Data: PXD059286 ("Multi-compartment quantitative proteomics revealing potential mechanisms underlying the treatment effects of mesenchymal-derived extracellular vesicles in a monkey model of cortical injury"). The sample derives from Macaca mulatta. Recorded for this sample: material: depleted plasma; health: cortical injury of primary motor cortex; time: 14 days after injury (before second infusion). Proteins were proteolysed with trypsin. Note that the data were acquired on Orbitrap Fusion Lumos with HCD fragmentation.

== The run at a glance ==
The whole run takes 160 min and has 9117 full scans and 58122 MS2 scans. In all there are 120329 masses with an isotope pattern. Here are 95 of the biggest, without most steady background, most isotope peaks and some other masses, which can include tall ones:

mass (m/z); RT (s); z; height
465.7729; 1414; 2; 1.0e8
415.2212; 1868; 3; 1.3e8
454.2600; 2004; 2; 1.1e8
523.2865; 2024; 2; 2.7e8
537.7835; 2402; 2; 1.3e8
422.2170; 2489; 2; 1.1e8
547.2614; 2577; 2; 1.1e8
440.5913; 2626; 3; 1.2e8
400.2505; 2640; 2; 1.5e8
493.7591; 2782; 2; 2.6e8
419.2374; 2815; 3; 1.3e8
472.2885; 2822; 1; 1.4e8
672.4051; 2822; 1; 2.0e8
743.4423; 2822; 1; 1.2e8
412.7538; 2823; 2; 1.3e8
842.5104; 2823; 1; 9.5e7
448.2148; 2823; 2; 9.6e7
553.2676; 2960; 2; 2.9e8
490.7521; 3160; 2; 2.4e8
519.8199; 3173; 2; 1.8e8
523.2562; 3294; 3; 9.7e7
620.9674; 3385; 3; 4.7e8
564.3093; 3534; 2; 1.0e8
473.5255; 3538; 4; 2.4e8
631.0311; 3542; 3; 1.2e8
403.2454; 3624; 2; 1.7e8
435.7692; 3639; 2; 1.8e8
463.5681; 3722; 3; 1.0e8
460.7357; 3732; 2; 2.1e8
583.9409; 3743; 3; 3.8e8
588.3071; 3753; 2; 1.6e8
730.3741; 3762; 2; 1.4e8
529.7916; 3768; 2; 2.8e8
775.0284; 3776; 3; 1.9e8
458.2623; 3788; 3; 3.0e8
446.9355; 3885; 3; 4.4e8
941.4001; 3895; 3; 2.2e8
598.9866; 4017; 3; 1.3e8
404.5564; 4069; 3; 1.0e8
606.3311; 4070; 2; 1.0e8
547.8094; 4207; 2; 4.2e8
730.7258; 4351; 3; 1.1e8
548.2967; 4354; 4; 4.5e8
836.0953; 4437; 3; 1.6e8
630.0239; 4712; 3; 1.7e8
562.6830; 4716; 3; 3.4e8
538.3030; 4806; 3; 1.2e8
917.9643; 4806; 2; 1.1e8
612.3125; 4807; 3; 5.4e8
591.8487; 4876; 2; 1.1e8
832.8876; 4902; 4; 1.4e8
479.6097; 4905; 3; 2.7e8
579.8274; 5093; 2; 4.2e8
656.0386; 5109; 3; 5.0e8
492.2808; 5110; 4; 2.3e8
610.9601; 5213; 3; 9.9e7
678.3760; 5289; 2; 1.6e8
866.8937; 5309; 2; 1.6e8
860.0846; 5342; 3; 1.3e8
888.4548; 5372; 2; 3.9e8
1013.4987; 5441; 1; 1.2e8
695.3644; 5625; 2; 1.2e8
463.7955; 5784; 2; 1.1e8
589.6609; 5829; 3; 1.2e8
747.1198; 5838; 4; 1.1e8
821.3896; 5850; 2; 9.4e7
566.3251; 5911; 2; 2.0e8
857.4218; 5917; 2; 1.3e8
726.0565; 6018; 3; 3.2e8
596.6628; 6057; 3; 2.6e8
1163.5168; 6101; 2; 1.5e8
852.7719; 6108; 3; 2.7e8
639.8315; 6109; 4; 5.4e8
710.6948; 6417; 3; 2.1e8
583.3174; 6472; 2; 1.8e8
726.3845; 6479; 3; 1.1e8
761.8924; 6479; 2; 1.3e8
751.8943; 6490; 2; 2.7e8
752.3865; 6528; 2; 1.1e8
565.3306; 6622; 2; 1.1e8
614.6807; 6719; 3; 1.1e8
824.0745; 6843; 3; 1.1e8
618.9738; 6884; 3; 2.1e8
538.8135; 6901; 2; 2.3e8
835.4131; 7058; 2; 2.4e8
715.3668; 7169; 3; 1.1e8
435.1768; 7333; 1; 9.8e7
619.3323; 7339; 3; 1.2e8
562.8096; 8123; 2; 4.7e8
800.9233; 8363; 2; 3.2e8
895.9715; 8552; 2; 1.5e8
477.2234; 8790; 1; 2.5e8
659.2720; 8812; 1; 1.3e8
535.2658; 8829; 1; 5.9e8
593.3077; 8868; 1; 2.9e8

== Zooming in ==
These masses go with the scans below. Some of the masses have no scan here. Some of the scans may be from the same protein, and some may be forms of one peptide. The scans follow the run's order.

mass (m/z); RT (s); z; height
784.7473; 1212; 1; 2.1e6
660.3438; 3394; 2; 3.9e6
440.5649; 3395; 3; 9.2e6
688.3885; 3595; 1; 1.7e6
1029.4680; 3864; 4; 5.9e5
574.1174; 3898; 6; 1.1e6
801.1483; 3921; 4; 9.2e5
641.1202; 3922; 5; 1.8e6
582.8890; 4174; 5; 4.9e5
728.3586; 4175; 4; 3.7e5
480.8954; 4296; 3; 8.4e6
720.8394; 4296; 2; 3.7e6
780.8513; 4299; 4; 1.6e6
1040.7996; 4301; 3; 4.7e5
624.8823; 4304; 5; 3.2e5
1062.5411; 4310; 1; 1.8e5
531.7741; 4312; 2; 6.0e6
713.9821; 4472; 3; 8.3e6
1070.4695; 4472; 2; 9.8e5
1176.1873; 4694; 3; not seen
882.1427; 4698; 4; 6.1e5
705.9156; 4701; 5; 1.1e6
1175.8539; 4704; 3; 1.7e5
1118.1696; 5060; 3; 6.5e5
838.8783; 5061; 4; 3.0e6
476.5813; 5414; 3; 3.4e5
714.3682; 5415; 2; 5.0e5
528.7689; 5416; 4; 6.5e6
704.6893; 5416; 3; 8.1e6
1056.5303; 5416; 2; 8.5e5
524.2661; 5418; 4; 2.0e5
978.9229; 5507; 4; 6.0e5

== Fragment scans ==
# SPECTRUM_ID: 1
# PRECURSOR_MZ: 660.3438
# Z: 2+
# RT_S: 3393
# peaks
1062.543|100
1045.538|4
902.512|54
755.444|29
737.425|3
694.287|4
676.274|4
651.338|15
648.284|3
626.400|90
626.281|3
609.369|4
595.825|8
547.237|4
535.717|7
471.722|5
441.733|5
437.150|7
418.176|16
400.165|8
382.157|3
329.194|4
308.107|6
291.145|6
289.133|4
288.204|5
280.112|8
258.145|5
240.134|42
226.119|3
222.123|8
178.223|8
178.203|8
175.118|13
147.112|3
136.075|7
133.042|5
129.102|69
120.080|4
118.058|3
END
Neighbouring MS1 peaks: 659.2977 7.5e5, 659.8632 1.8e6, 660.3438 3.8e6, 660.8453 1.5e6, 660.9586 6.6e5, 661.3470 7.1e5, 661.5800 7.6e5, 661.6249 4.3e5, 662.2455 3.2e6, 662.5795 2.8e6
Best match: EKC(cam)FEPQLLR, confident
Protein: Coagulation factor XII (F12, F7FY72)
Peak annotations:
1062.543 → y8
626.400 → y5
902.512 → y7
240.134 → b2-H2O
755.444 → y6
418.176 → b3
651.338 → precursor-H2O^2
175.118 → y1
595.825 → y9^2
280.112 → int(C(cam)F-CO)
400.165 → b3-H2O
437.150 → int(C(cam)FE)
308.107 → int(C(cam)F)
133.042 → C(cam) immonium
258.145 → b2
288.204 → y2
676.274 → b5-H2O
547.237 → b4-H2O
289.133 → int(KC(cam))
694.287 → b5
609.369 → y5-NH3
120.080 → F immonium
226.119 → int(PQ)
737.425 → y6-H2O

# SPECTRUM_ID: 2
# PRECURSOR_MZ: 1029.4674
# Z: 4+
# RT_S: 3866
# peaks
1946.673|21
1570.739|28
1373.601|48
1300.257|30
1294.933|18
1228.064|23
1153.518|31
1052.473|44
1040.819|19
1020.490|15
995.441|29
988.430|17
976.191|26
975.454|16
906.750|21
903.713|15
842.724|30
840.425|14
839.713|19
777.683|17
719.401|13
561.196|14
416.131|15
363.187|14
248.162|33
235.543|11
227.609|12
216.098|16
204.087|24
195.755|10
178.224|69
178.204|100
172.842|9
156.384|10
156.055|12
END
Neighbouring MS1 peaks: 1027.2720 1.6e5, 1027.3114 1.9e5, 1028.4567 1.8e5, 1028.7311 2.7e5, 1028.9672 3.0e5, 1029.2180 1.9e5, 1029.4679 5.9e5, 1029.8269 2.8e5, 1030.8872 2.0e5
Best match: TNPC(cam)LHGGRC(cam)LEVEGHRLC(cam)HC(cam)PVGYTGPFC(cam)DLDTK picked at isotope +2, tentative
Protein: Coagulation factor XII (F12, F7FY72), if the peptide is right
Peak annotations:
1373.601 → y12
1052.473 → y9
248.162 → y2
1153.518 → b10
995.441 → y8
906.750 → y23^3
975.454 → b9-H2O
216.098 → b2
363.187 → y3

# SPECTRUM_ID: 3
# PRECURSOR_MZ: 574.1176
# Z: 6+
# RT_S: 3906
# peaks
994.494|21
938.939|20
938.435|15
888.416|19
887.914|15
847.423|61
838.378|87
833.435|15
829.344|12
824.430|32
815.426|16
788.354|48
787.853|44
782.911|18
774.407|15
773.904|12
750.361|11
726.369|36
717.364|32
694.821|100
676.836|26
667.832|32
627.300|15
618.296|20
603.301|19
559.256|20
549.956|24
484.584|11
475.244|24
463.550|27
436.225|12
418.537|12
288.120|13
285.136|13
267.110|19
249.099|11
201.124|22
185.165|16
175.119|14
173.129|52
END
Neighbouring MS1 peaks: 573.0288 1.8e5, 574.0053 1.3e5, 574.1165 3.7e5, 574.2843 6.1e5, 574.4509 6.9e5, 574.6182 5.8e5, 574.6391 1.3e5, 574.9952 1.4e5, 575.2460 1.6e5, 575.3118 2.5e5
Best match: EHKYKAEEHTVVLTVTGEPC(cam)HFPFQYHR, confident
Protein: Coagulation factor XII (F12, F7FY72)
Peak annotations:
694.821 → y10^2
838.378 → y13^2
847.423 → y6
173.129 → int(TV-CO)
788.354 → y12^2 iso1
787.853 → y12^2
726.369 → b12^2
667.832 → b11-H2O^2
717.364 → b12-H2O^2
824.430 → b14-H2O^2
463.550 → y10^3
676.836 → b11^2
475.244 → y3
201.124 → int(TV)
994.494 → y7
559.256 → y13^3
938.939 → y15^2 iso1
618.296 → b10-H2O^2
267.110 → b2
888.416 → y14^2 iso1
603.301 → y4
782.911 → b13^2
938.435 → y15^2
833.435 → b14^2
887.914 → y14^2
774.407 → b13-H2O^2 iso1
627.300 → b10^2
175.119 → y1
285.136 → int(HF)
288.120 → int(TGE)
773.904 → b13-H2O^2
418.537 → b10^3
484.584 → b12^3
249.099 → b2-H2O

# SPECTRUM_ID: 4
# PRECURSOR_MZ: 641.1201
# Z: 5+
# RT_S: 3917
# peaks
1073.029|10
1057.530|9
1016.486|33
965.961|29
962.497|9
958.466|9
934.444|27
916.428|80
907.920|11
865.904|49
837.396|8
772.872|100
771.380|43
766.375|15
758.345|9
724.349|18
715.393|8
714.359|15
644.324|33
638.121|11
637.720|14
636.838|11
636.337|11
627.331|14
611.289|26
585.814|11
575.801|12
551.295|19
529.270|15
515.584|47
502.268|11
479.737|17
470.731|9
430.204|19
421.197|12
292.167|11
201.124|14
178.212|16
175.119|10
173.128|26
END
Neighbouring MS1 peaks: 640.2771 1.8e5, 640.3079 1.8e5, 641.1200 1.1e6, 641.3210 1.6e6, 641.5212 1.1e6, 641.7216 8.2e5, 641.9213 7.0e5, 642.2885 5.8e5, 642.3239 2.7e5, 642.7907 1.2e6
Best match: YKAEEHTVVLTVTGEPC(cam)HFPFQYHRR, confident
Protein: Coagulation factor XII (F12, F7FY72)
Peak annotations:
772.872 → y11^2
916.428 → y14^2
865.904 → y13^2
515.584 → y11^3
1016.486 → y16^2
644.324 → y9^2
965.961 → y15^2
173.128 → int(TV-CO)
611.289 → y14^3
430.204 → b7^2
724.349 → y10^2
479.737 → b8^2
529.270 → b9^2
627.331 → b11-H2O^2
637.720 → precursor-NH3^5
201.124 → int(TV)
421.197 → b7-H2O^2
575.801 → y8^2
292.167 → b2
502.268 → y7^2
636.838 → b11^2 iso1
585.814 → b10^2
636.337 → b11^2
907.920 → y14-NH3^2
175.119 → y1
1073.029 → y17^2
470.731 → b8-H2O^2
758.345 → b6
1057.530 → b9
958.466 → b8
837.396 → y12^2

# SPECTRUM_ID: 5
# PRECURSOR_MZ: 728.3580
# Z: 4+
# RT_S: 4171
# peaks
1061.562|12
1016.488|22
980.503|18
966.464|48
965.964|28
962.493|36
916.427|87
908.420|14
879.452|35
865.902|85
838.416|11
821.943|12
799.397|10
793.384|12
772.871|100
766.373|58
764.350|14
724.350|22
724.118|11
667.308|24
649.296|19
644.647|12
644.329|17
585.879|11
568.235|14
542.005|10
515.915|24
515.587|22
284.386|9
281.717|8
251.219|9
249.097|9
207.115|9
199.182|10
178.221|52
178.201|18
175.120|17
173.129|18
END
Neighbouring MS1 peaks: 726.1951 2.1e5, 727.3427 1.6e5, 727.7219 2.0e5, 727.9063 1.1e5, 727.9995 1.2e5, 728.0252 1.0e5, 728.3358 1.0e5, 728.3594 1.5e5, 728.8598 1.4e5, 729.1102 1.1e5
Compared with scan 4, the neutral mass is about 291.16 Da lighter. The peaks in common include that scan's y9^2, y10^2, y11^2, y11^3, y13^2, y14^2, y15^2 and y16^2. Shifted by that mass: that scan's b8 to 667.308 (b6 here), b9 to 766.373 (b7 here).
Best match: AEEHTVVLTVTGEPC(cam)HFPFQYHRR, fairly confident
Protein: Coagulation factor XII (F12, F7FY72)
Peak annotations:
772.871 → y11^2
916.427 → y14^2
865.902 → y13^2
766.373 → b7
966.464 → y15^2 iso1
962.493 → b9-H2O
879.452 → b8
965.964 → y15^2
667.308 → b6
515.587 → y11^3
724.350 → y10^2
1016.488 → y16^2
649.296 → b6-H2O
980.503 → b9
175.120 → y1
644.329 → y9^2
764.350 → y11-NH3^2
568.235 → b5
1061.562 → b10-H2O

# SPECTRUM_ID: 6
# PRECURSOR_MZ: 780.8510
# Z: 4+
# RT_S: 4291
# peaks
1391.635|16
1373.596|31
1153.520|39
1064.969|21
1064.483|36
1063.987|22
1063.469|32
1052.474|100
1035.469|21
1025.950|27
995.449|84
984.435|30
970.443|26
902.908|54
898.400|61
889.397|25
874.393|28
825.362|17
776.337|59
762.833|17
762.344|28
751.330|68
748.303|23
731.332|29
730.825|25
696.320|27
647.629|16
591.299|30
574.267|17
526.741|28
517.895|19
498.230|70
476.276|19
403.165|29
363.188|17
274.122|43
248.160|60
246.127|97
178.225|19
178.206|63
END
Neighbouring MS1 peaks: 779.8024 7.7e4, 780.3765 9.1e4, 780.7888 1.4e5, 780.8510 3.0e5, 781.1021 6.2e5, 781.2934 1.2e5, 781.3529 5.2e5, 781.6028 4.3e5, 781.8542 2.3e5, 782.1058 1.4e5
Best match: C(cam)LEVEGHRLC(cam)HC(cam)PVGYTGPFC(cam)DLDTK, confident
Protein: Coagulation factor XII (F12, F7FY72)
Peak annotations:
1052.474 → y9
246.127 → a2
995.449 → y8
498.230 → y8^2
751.330 → y6
898.400 → y7
248.160 → y2
776.337 → b12^2
902.908 → b15^2
274.122 → b2
1153.520 → y10
1063.469 → b18^2
1373.596 → y12
984.435 → b16^2
591.299 → y5
403.165 → b3
874.393 → b14^2
526.741 → y9^2
696.320 → b11^2
1025.950 → b17-H2O^2
748.303 → int(PFC(cam)DLD)
517.895 → b12^3
476.276 → y4
574.267 → y5-NH3
363.188 → y3
825.362 → b7
1391.635 → b11

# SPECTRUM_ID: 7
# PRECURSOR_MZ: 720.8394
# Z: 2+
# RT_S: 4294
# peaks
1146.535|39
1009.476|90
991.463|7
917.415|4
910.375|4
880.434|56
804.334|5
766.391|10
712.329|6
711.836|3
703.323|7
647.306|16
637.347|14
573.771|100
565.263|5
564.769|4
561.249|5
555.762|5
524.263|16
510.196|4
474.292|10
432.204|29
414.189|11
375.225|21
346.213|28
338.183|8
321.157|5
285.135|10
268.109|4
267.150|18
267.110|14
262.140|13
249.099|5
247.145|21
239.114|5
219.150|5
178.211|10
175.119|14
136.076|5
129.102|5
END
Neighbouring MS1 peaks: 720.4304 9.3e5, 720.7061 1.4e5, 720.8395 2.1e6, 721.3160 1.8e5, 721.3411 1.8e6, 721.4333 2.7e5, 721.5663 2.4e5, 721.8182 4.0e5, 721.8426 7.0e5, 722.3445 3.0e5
Best match: FFHENEIWYR, confident
Protein: Coagulation factor XII (F12, F7FY72)
Peak annotations:
573.771 → y8^2
1009.476 → y7
880.434 → y6
1146.535 → y8
432.204 → b3
267.150 → a2
647.306 → y9^2
524.263 → y3
175.119 → y1
267.110 → int(HE)
637.347 → y4
414.189 → b3-H2O
285.135 → int(FH)
766.391 → y5
338.183 → y2
991.463 → y7-H2O
712.329 → precursor-NH3^2
561.249 → b4
804.334 → b6
565.263 → y8-NH3^2
249.099 → int(HE-H2O)
239.114 → int(HE-CO)
136.076 → Y immonium
321.157 → y2-NH3
917.415 → b7
564.769 → y8-H2O^2
510.196 → int(HENE)
711.836 → precursor-H2O^2

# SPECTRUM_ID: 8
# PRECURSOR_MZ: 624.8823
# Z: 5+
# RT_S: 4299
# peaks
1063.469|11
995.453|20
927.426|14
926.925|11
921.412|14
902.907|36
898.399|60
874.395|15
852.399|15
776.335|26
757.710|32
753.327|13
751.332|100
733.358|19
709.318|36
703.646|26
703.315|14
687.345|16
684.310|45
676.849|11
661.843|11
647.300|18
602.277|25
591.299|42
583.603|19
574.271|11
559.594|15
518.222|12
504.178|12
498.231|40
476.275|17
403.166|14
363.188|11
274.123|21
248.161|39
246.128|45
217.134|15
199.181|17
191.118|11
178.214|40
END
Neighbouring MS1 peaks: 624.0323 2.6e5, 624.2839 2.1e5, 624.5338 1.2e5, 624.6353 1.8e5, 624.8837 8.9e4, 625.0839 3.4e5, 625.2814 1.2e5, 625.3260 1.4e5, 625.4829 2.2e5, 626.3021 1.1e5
Same neutral mass as scan 6, in a different charge state and at about the same time. Recurring here: that scan's y2, y3, y4, y5, y6, y7, y8 and y8^2.
Best match: C(cam)LEVEGHRLC(cam)HC(cam)PVGYTGPFC(cam)DLDTK, fairly confident
Protein: Coagulation factor XII (F12, F7FY72)
Peak annotations:
751.332 → y6
898.399 → y7
246.128 → a2
591.299 → y5
498.231 → y8^2
248.161 → y2
902.907 → b15^2
709.318 → b18^3
776.335 → b12^2
602.277 → b15^3
274.123 → b2
995.453 → y8
476.275 → y4
874.395 → b14^2
403.166 → b3
518.222 → y9-NH3^2
504.178 → int(C(cam)DLD)
1063.469 → b18^2
574.271 → y5-NH3
363.188 → y3

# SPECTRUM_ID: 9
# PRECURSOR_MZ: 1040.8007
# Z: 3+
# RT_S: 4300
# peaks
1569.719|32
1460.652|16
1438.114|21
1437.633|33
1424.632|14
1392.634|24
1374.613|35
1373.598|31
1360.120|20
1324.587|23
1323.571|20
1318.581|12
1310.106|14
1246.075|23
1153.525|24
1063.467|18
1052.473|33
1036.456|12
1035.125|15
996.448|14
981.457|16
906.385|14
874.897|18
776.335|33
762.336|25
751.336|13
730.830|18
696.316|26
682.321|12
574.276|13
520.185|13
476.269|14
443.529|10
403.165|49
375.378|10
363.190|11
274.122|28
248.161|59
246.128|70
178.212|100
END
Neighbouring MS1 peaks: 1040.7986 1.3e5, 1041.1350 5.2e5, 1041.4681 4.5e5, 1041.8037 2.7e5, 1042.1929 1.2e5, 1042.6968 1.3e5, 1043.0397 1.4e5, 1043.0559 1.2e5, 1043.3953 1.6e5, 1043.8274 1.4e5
The same neutral mass as scan 8, at another charge and at about the same time. Recurring here: scan 8's b2, b3, b12^2, b18^2, y2, y3, y4 and y6.
Best match: C(cam)LEVEGHRLC(cam)HC(cam)PVGYTGPFC(cam)DLDTK, confident
Protein: Coagulation factor XII (F12, F7FY72)
Peak annotations:
246.128 → a2
248.161 → y2
403.165 → b3
1374.613 → b11-NH3
1052.473 → y9
776.335 → b12^2
1569.719 → y14
1373.598 → y12
274.122 → b2
696.316 → b11^2
1153.525 → y10
1063.467 → b18^2
981.457 → b8
1035.125 → precursor-NH3^3
476.269 → y4
1310.106 → y22^2
574.276 → y5-NH3
520.185 → int(PFC(cam)D)
751.336 → y6
363.190 → y3

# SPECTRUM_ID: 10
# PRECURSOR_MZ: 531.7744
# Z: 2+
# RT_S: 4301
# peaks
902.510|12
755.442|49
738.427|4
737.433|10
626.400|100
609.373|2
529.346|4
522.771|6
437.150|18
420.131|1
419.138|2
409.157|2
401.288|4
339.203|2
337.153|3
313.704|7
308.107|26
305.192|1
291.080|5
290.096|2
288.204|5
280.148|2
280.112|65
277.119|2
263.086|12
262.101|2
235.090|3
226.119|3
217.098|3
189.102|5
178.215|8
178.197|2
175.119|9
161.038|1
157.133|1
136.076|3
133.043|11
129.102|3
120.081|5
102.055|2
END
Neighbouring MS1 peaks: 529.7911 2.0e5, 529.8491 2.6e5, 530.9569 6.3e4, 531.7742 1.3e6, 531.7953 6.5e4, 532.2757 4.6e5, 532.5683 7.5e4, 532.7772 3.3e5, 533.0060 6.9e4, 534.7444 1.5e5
Against scan 1, the neutral mass is about 257.14 Da lighter. Recurring here: that scan's y1, y2, y5, y6 and y7. Moved by the same mass: that scan's b5 to 437.150 (b3 here).
Best match: C(cam)FEPQLLR, confident
Protein: Coagulation factor XII (F12, F7FY72)
Peak annotations:
626.400 → y5
280.112 → a2
755.442 → y6
308.107 → b2
437.150 → b3
902.510 → y7
133.043 → a1
737.433 → y6-H2O
175.119 → y1
313.704 → y5^2
522.771 → precursor-H2O^2
288.204 → y2
120.081 → F immonium
401.288 → y3
529.346 → y4
226.119 → int(PQ)
339.203 → int(PQL)
419.138 → b3-H2O
277.119 → int(FE)
409.157 → a3
102.055 → E immonium
609.373 → y5-NH3
290.096 → b2-H2O
305.192 → y5-NH3^2

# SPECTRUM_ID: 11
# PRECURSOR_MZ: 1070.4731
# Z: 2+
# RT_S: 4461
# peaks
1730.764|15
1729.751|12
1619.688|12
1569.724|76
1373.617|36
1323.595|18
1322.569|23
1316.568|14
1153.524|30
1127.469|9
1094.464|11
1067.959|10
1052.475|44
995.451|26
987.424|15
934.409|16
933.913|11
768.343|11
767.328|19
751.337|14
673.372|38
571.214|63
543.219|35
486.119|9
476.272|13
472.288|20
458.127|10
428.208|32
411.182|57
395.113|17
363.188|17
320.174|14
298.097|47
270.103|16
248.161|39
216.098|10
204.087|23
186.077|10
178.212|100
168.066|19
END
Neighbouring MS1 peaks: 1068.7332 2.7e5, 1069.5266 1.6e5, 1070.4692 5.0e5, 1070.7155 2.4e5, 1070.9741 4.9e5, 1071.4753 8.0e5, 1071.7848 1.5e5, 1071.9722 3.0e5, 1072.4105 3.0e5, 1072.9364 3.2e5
Compared with scan 6, this peptide measures about 980.44 Da lighter. The peaks in common include that scan's y2, y3, y4, y6, y8, y9, y10 and y12. Moved by the same mass: that scan's b11 to 411.182 (b3 here).
Best match: LC(cam)HC(cam)PVGYTGPFC(cam)DLDTK, confident
Protein: Coagulation factor XII (F12, F7FY72)
Peak annotations:
1569.724 → y14
571.214 → b4
411.182 → b3
298.097 → int(C(cam)H)
1052.475 → y9
248.161 → y2
1373.617 → y12
543.219 → a4
1153.524 → y10
995.451 → y8
767.328 → b6
363.188 → y3
270.103 → int(C(cam)H-CO)
934.409 → y16^2 iso1
1730.764 → y15 iso1
987.424 → b8
1316.568 → y11
751.337 → y6
476.272 → y4
1729.751 → y15
933.913 → y16^2
458.127 → int(C(cam)HC(cam))
1127.469 → b10-H2O

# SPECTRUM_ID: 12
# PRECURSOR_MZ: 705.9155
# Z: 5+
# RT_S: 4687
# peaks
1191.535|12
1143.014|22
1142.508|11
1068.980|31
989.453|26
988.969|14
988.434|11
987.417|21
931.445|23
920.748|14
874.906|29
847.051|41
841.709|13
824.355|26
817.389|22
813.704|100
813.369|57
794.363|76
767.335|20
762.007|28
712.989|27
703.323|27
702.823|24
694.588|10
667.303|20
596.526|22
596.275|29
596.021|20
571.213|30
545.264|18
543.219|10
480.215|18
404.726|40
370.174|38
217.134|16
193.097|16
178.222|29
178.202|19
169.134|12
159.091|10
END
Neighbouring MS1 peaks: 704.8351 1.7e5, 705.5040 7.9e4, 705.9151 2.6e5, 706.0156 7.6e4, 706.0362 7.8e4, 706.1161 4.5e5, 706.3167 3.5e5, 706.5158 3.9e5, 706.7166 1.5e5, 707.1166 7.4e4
Relative to scan 11, the neutral mass is about 1385.61 Da heavier. Recurring here: that scan's b4, b6 and b8.
Best match: LC(cam)HC(cam)PVGYTGPFC(cam)DLDTKASC(cam)YDGRGLSYR, confident
Protein: Coagulation factor XII (F12, F7FY72)
Peak annotations:
813.704 → y21^3 iso1
794.363 → y20^3
813.369 → y21^3
847.051 → y22^3
404.726 → y7^2
1068.980 → y18^2
571.213 → b4
874.906 → y15^2
762.007 → y19^3
703.323 → y12^2 iso1
712.989 → y18^3
824.355 → b7
702.823 → y12^2
931.445 → y16^2
817.389 → y14^2
1143.014 → y19^2 iso1
987.417 → b8
767.335 → b6
667.303 → y11^2
545.264 → y14^3
988.969 → y17^2
1142.508 → y19^2
543.219 → a4

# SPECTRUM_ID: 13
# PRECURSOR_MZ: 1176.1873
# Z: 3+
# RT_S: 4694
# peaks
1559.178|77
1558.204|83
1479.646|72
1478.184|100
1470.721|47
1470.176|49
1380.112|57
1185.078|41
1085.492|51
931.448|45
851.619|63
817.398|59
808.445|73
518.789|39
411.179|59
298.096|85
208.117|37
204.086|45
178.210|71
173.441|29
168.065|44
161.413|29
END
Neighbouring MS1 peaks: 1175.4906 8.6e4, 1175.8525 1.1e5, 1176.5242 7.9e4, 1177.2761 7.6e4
Best match: LC(cam)HC(cam)PVGYTGPFC(cam)DLDTKASC(cam)YDGRGLSYR picked at isotope +1, tentative
Protein: Coagulation factor XII (F12, F7FY72), if the peptide is right
Peak annotations:
1478.184 → y26^2
1558.204 → y27^2
808.445 → y7
411.179 → b3
817.398 → y14^2
1380.112 → y24^2
931.448 → y16^2

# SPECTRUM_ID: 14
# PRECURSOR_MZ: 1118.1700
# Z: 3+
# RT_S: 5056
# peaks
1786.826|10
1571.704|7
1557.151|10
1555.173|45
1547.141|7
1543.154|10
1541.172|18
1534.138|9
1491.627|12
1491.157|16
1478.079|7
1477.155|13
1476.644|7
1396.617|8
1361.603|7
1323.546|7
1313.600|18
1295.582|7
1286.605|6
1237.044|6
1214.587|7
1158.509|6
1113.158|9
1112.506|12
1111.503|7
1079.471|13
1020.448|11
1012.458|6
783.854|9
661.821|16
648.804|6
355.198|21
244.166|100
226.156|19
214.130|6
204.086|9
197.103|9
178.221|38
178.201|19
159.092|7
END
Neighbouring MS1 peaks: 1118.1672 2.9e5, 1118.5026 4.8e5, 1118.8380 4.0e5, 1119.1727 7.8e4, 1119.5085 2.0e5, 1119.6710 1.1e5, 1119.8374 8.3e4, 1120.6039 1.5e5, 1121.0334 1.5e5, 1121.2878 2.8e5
Best match: GRPGPQTWC(cam)ATTPNFDEDQRWGYC(cam)VEPK, fairly confident
Protein: Coagulation factor XII (F12, F7FY72)
Peak annotations:
244.166 → y2
1555.173 → b26^2
355.198 → y3-H2O
226.156 → y2-H2O
1313.600 → b12
661.821 → y10^2
1112.506 → precursor-NH3^3
1020.448 → y16^2
1786.826 → b16
197.103 → b2-NH3
783.854 → y12^2
1295.582 → b12-H2O
1111.503 → b10
159.092 → W immonium
214.130 → b2
648.804 → b12-NH3^2
1237.044 → y20^2

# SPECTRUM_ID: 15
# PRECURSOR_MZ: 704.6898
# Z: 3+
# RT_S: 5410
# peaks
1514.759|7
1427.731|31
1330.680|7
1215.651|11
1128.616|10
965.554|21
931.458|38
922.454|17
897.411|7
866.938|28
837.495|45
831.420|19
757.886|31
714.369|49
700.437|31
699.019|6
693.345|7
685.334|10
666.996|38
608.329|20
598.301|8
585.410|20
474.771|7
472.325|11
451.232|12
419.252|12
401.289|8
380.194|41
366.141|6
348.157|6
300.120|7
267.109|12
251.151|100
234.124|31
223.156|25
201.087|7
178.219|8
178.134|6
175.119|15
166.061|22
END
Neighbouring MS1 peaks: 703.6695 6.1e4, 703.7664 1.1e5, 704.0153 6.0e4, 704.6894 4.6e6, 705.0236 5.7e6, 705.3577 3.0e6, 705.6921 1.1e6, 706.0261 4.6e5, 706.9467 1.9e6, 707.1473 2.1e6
Best match: LHEAFSPDSYQHDLALLR, confident
Protein: Coagulation factor XII (F12, F7FY72)
Peak annotations:
251.151 → b2
714.369 → y12^2
837.495 → y7
380.194 → b3
931.458 → y16^2
666.996 → y17^3
700.437 → y6
1427.731 → y12
757.886 → y13^2
866.938 → y15^2
223.156 → a2
965.554 → y8
585.410 → y5
608.329 → y10^2
831.420 → y14^2
922.454 → y16-H2O^2
175.119 → y1
451.232 → b4
267.109 → int(HE)
419.252 → y7^2
1215.651 → y10
472.325 → y4
1128.616 → y9
685.334 → b6
598.301 → b5
401.289 → y3
1514.759 → y13
300.120 → int(SPD)
1330.680 → y11
474.771 → y8-NH3^2
201.087 → int(EA)
897.411 → b8
348.157 → int(EAF)
699.019 → precursor-NH3^3

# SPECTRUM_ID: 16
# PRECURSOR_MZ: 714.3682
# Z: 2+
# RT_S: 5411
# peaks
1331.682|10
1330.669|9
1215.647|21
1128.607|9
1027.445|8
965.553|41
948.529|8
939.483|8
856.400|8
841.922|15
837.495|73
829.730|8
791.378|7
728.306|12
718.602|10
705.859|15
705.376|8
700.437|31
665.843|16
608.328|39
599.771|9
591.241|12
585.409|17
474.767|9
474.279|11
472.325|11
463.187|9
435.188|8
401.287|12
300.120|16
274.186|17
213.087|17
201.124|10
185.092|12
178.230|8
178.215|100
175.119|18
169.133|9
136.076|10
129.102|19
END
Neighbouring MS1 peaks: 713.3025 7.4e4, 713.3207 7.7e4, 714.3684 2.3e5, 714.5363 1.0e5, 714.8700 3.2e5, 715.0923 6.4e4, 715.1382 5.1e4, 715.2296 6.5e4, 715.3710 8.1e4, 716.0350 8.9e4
Compared with scan 15, this peptide measures about 684.33 Da lighter. The two peak together, so the shorter may have broken off the longer in the ion source. Recurring here: scan 15's y5, y6, y7, y8, y9, y10, y10^2 and y11. Shifted by that mass: that scan's b8 to 213.087 (b2 here).
Best match: PDSYQHDLALLR, confident
Protein: Coagulation factor XII (F12, F7FY72)
Peak annotations:
837.495 → y7
965.553 → y8
608.328 → y10^2
700.437 → y6
1215.647 → y10
175.119 → y1
585.409 → y5
213.087 → b2
300.120 → b3
665.843 → y11^2
705.859 → precursor-NH3^2
185.092 → a2
728.306 → b6
401.287 → y3
591.241 → b5
472.325 → y4
474.279 → y8-H2O^2
136.076 → Y immonium
1331.682 → y11 iso1
463.187 → b4
1128.607 → y9
1330.669 → y11
474.767 → y8-NH3^2
435.188 → a4
1027.445 → b9
948.529 → y8-NH3

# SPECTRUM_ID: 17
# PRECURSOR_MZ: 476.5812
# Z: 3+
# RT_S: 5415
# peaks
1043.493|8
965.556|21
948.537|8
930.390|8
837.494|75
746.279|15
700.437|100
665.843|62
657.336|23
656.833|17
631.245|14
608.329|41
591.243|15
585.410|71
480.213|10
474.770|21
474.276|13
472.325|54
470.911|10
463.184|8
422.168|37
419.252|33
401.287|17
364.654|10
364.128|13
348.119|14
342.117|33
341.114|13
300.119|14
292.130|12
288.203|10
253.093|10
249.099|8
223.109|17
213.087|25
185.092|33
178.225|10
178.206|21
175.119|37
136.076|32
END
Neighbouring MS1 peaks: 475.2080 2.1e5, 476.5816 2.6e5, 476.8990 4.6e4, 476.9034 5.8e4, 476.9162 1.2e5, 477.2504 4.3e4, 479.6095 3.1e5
Same neutral mass as scan 16, in a different charge state and at about the same time. The peaks in common include that scan's y3, y4, y5, y6, y7, y8, y10^2 and y11^2.
Best match: PDSYQHDLALLR, confident
Protein: Coagulation factor XII (F12, F7FY72)
Peak annotations:
700.437 → y6
837.494 → y7
585.410 → y5
665.843 → y11^2
472.325 → y4
608.329 → y10^2
175.119 → y1
422.168 → b7^2
419.252 → y7^2
185.092 → a2
136.076 → Y immonium
213.087 → b2
657.336 → y11-H2O^2 iso1
474.770 → y8-NH3^2
965.556 → y8
656.833 → y11-H2O^2
401.287 → y3
591.243 → b5
300.119 → b3
474.276 → y8-H2O^2
292.130 → int(YQ)
253.093 → int(HD)
364.654 → b6^2
470.911 → precursor-NH3^3
288.203 → y2
463.184 → b4
948.537 → y8-NH3

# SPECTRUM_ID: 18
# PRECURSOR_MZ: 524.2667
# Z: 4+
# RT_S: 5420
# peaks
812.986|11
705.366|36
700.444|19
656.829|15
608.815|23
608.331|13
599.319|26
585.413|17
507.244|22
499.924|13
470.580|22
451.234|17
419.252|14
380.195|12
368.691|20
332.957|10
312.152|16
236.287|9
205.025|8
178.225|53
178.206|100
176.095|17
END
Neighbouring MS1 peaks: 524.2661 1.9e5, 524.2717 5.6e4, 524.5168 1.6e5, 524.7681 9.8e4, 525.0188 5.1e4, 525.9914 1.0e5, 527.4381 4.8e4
Best match: LHEAFSPD(-h2o)SYQHDLALLR, doubtful; else LHEAFSPDS(-h2o)YQHDLALLR, doubtful
Protein: Coagulation factor XII (F12, F7FY72), if the peptide is right
Peak annotations (top candidate):
705.366 → y12^2
599.319 → y10-H2O^2
470.580 → y12^3
700.444 → y6
585.413 → y5
451.234 → b4
419.252 → y7^2
608.331 → y10^2
380.195 → b3

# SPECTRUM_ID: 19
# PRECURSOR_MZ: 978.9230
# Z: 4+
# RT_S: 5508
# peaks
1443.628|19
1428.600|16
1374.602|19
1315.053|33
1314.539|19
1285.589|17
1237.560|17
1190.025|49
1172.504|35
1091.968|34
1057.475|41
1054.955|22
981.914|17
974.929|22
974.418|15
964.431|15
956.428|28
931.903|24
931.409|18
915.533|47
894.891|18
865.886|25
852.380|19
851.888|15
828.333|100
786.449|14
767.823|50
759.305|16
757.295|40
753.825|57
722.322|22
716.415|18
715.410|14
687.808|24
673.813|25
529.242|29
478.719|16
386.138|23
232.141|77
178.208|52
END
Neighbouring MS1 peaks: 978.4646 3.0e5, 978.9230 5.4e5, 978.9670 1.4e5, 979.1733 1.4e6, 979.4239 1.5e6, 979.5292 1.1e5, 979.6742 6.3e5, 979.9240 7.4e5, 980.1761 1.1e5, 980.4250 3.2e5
Best match: C(pyrocam)LEVEGHRLC(cam)HC(cam)PVGYTGPFC(cam)DLDTKASC(cam)YDGR, leaning
Protein: Coagulation factor XII (F12, F7FY72), if the peptide is right
Peak annotations:
828.333 → y7
232.141 → y2
767.823 → b12^2
1190.025 → y21^2
1057.475 → y9
757.295 → y6
1172.504 → y10
1091.968 → y19^2
529.242 → y9^2
956.428 → y8
865.886 → b14^2
931.903 → y16^2 iso1
687.808 → b11^2
386.138 → b3
1054.955 → b18^2
1374.602 → b11
1314.539 → b22^2
931.409 → y16^2
981.914 → y17^2
1237.560 → b10
1285.589 → y11
478.719 → y8^2
1428.600 → b24^2
759.305 → b12-NH3^2
964.431 → b8
974.418 → precursor-H2O^4

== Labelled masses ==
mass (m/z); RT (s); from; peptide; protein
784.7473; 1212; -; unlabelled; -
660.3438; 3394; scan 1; EKC(cam)FEPQLLR; F12
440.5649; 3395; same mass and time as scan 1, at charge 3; EKC(cam)FEPQLLR; F12
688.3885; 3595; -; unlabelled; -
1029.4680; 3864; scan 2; TNPC(cam)LHGGRC(cam)LEVEGHRLC(cam)HC(cam)PVGYTGPFC(cam)DLDTK picked at isotope +2 (uncertain); F12, if the peptide is right
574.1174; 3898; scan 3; EHKYKAEEHTVVLTVTGEPC(cam)HFPFQYHR; F12
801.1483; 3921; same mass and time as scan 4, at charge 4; YKAEEHTVVLTVTGEPC(cam)HFPFQYHRR; F12
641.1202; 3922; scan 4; YKAEEHTVVLTVTGEPC(cam)HFPFQYHRR; F12
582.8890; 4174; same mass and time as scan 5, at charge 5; AEEHTVVLTVTGEPC(cam)HFPFQYHRR; F12
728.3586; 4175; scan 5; AEEHTVVLTVTGEPC(cam)HFPFQYHRR; F12
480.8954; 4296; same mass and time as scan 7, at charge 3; FFHENEIWYR; F12
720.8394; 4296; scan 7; FFHENEIWYR; F12
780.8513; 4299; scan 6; C(cam)LEVEGHRLC(cam)HC(cam)PVGYTGPFC(cam)DLDTK; F12
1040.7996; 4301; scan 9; C(cam)LEVEGHRLC(cam)HC(cam)PVGYTGPFC(cam)DLDTK; F12
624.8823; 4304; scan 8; C(cam)LEVEGHRLC(cam)HC(cam)PVGYTGPFC(cam)DLDTK; F12
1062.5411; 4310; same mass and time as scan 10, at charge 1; C(cam)FEPQLLR; F12
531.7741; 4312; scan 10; C(cam)FEPQLLR; F12
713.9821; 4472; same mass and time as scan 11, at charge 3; LC(cam)HC(cam)PVGYTGPFC(cam)DLDTK; F12
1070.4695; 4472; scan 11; LC(cam)HC(cam)PVGYTGPFC(cam)DLDTK; F12
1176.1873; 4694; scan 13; LC(cam)HC(cam)PVGYTGPFC(cam)DLDTKASC(cam)YDGRGLSYR picked at isotope +1 (uncertain); F12, if the peptide is right
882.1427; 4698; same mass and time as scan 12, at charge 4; LC(cam)HC(cam)PVGYTGPFC(cam)DLDTKASC(cam)YDGRGLSYR; F12
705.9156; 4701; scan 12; LC(cam)HC(cam)PVGYTGPFC(cam)DLDTKASC(cam)YDGRGLSYR; F12
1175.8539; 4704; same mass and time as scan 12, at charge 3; LC(cam)HC(cam)PVGYTGPFC(cam)DLDTKASC(cam)YDGRGLSYR; F12
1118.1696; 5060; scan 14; GRPGPQTWC(cam)ATTPNFDEDQRWGYC(cam)VEPK; F12
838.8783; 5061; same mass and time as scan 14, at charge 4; GRPGPQTWC(cam)ATTPNFDEDQRWGYC(cam)VEPK; F12
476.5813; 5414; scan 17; PDSYQHDLALLR; F12
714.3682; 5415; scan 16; PDSYQHDLALLR; F12
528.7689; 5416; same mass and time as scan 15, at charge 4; LHEAFSPDSYQHDLALLR; F12
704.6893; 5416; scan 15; LHEAFSPDSYQHDLALLR; F12
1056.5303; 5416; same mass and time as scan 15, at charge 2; LHEAFSPDSYQHDLALLR; F12
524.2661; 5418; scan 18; LHEAFSPD(-h2o)SYQHDLALLR (only a guess); F12, if the peptide is right
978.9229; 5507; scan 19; C(pyrocam)LEVEGHRLC(cam)HC(cam)PVGYTGPFC(cam)DLDTKASC(cam)YDGR (uncertain); F12, if the peptide is right

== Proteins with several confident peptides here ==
- Scans 1, 3, 4, 5, 6, 7, 8, 9, 10, 11, 12, 14, 15, 16 and 17: 12 peptides of Coagulation factor XII (F12, F7FY72). These scans cover residues 28-56, 65-92, 133-152, 189-226 and 449-466 of its 615 residues. Scans 2, 13, 18 and 19 may belong here too.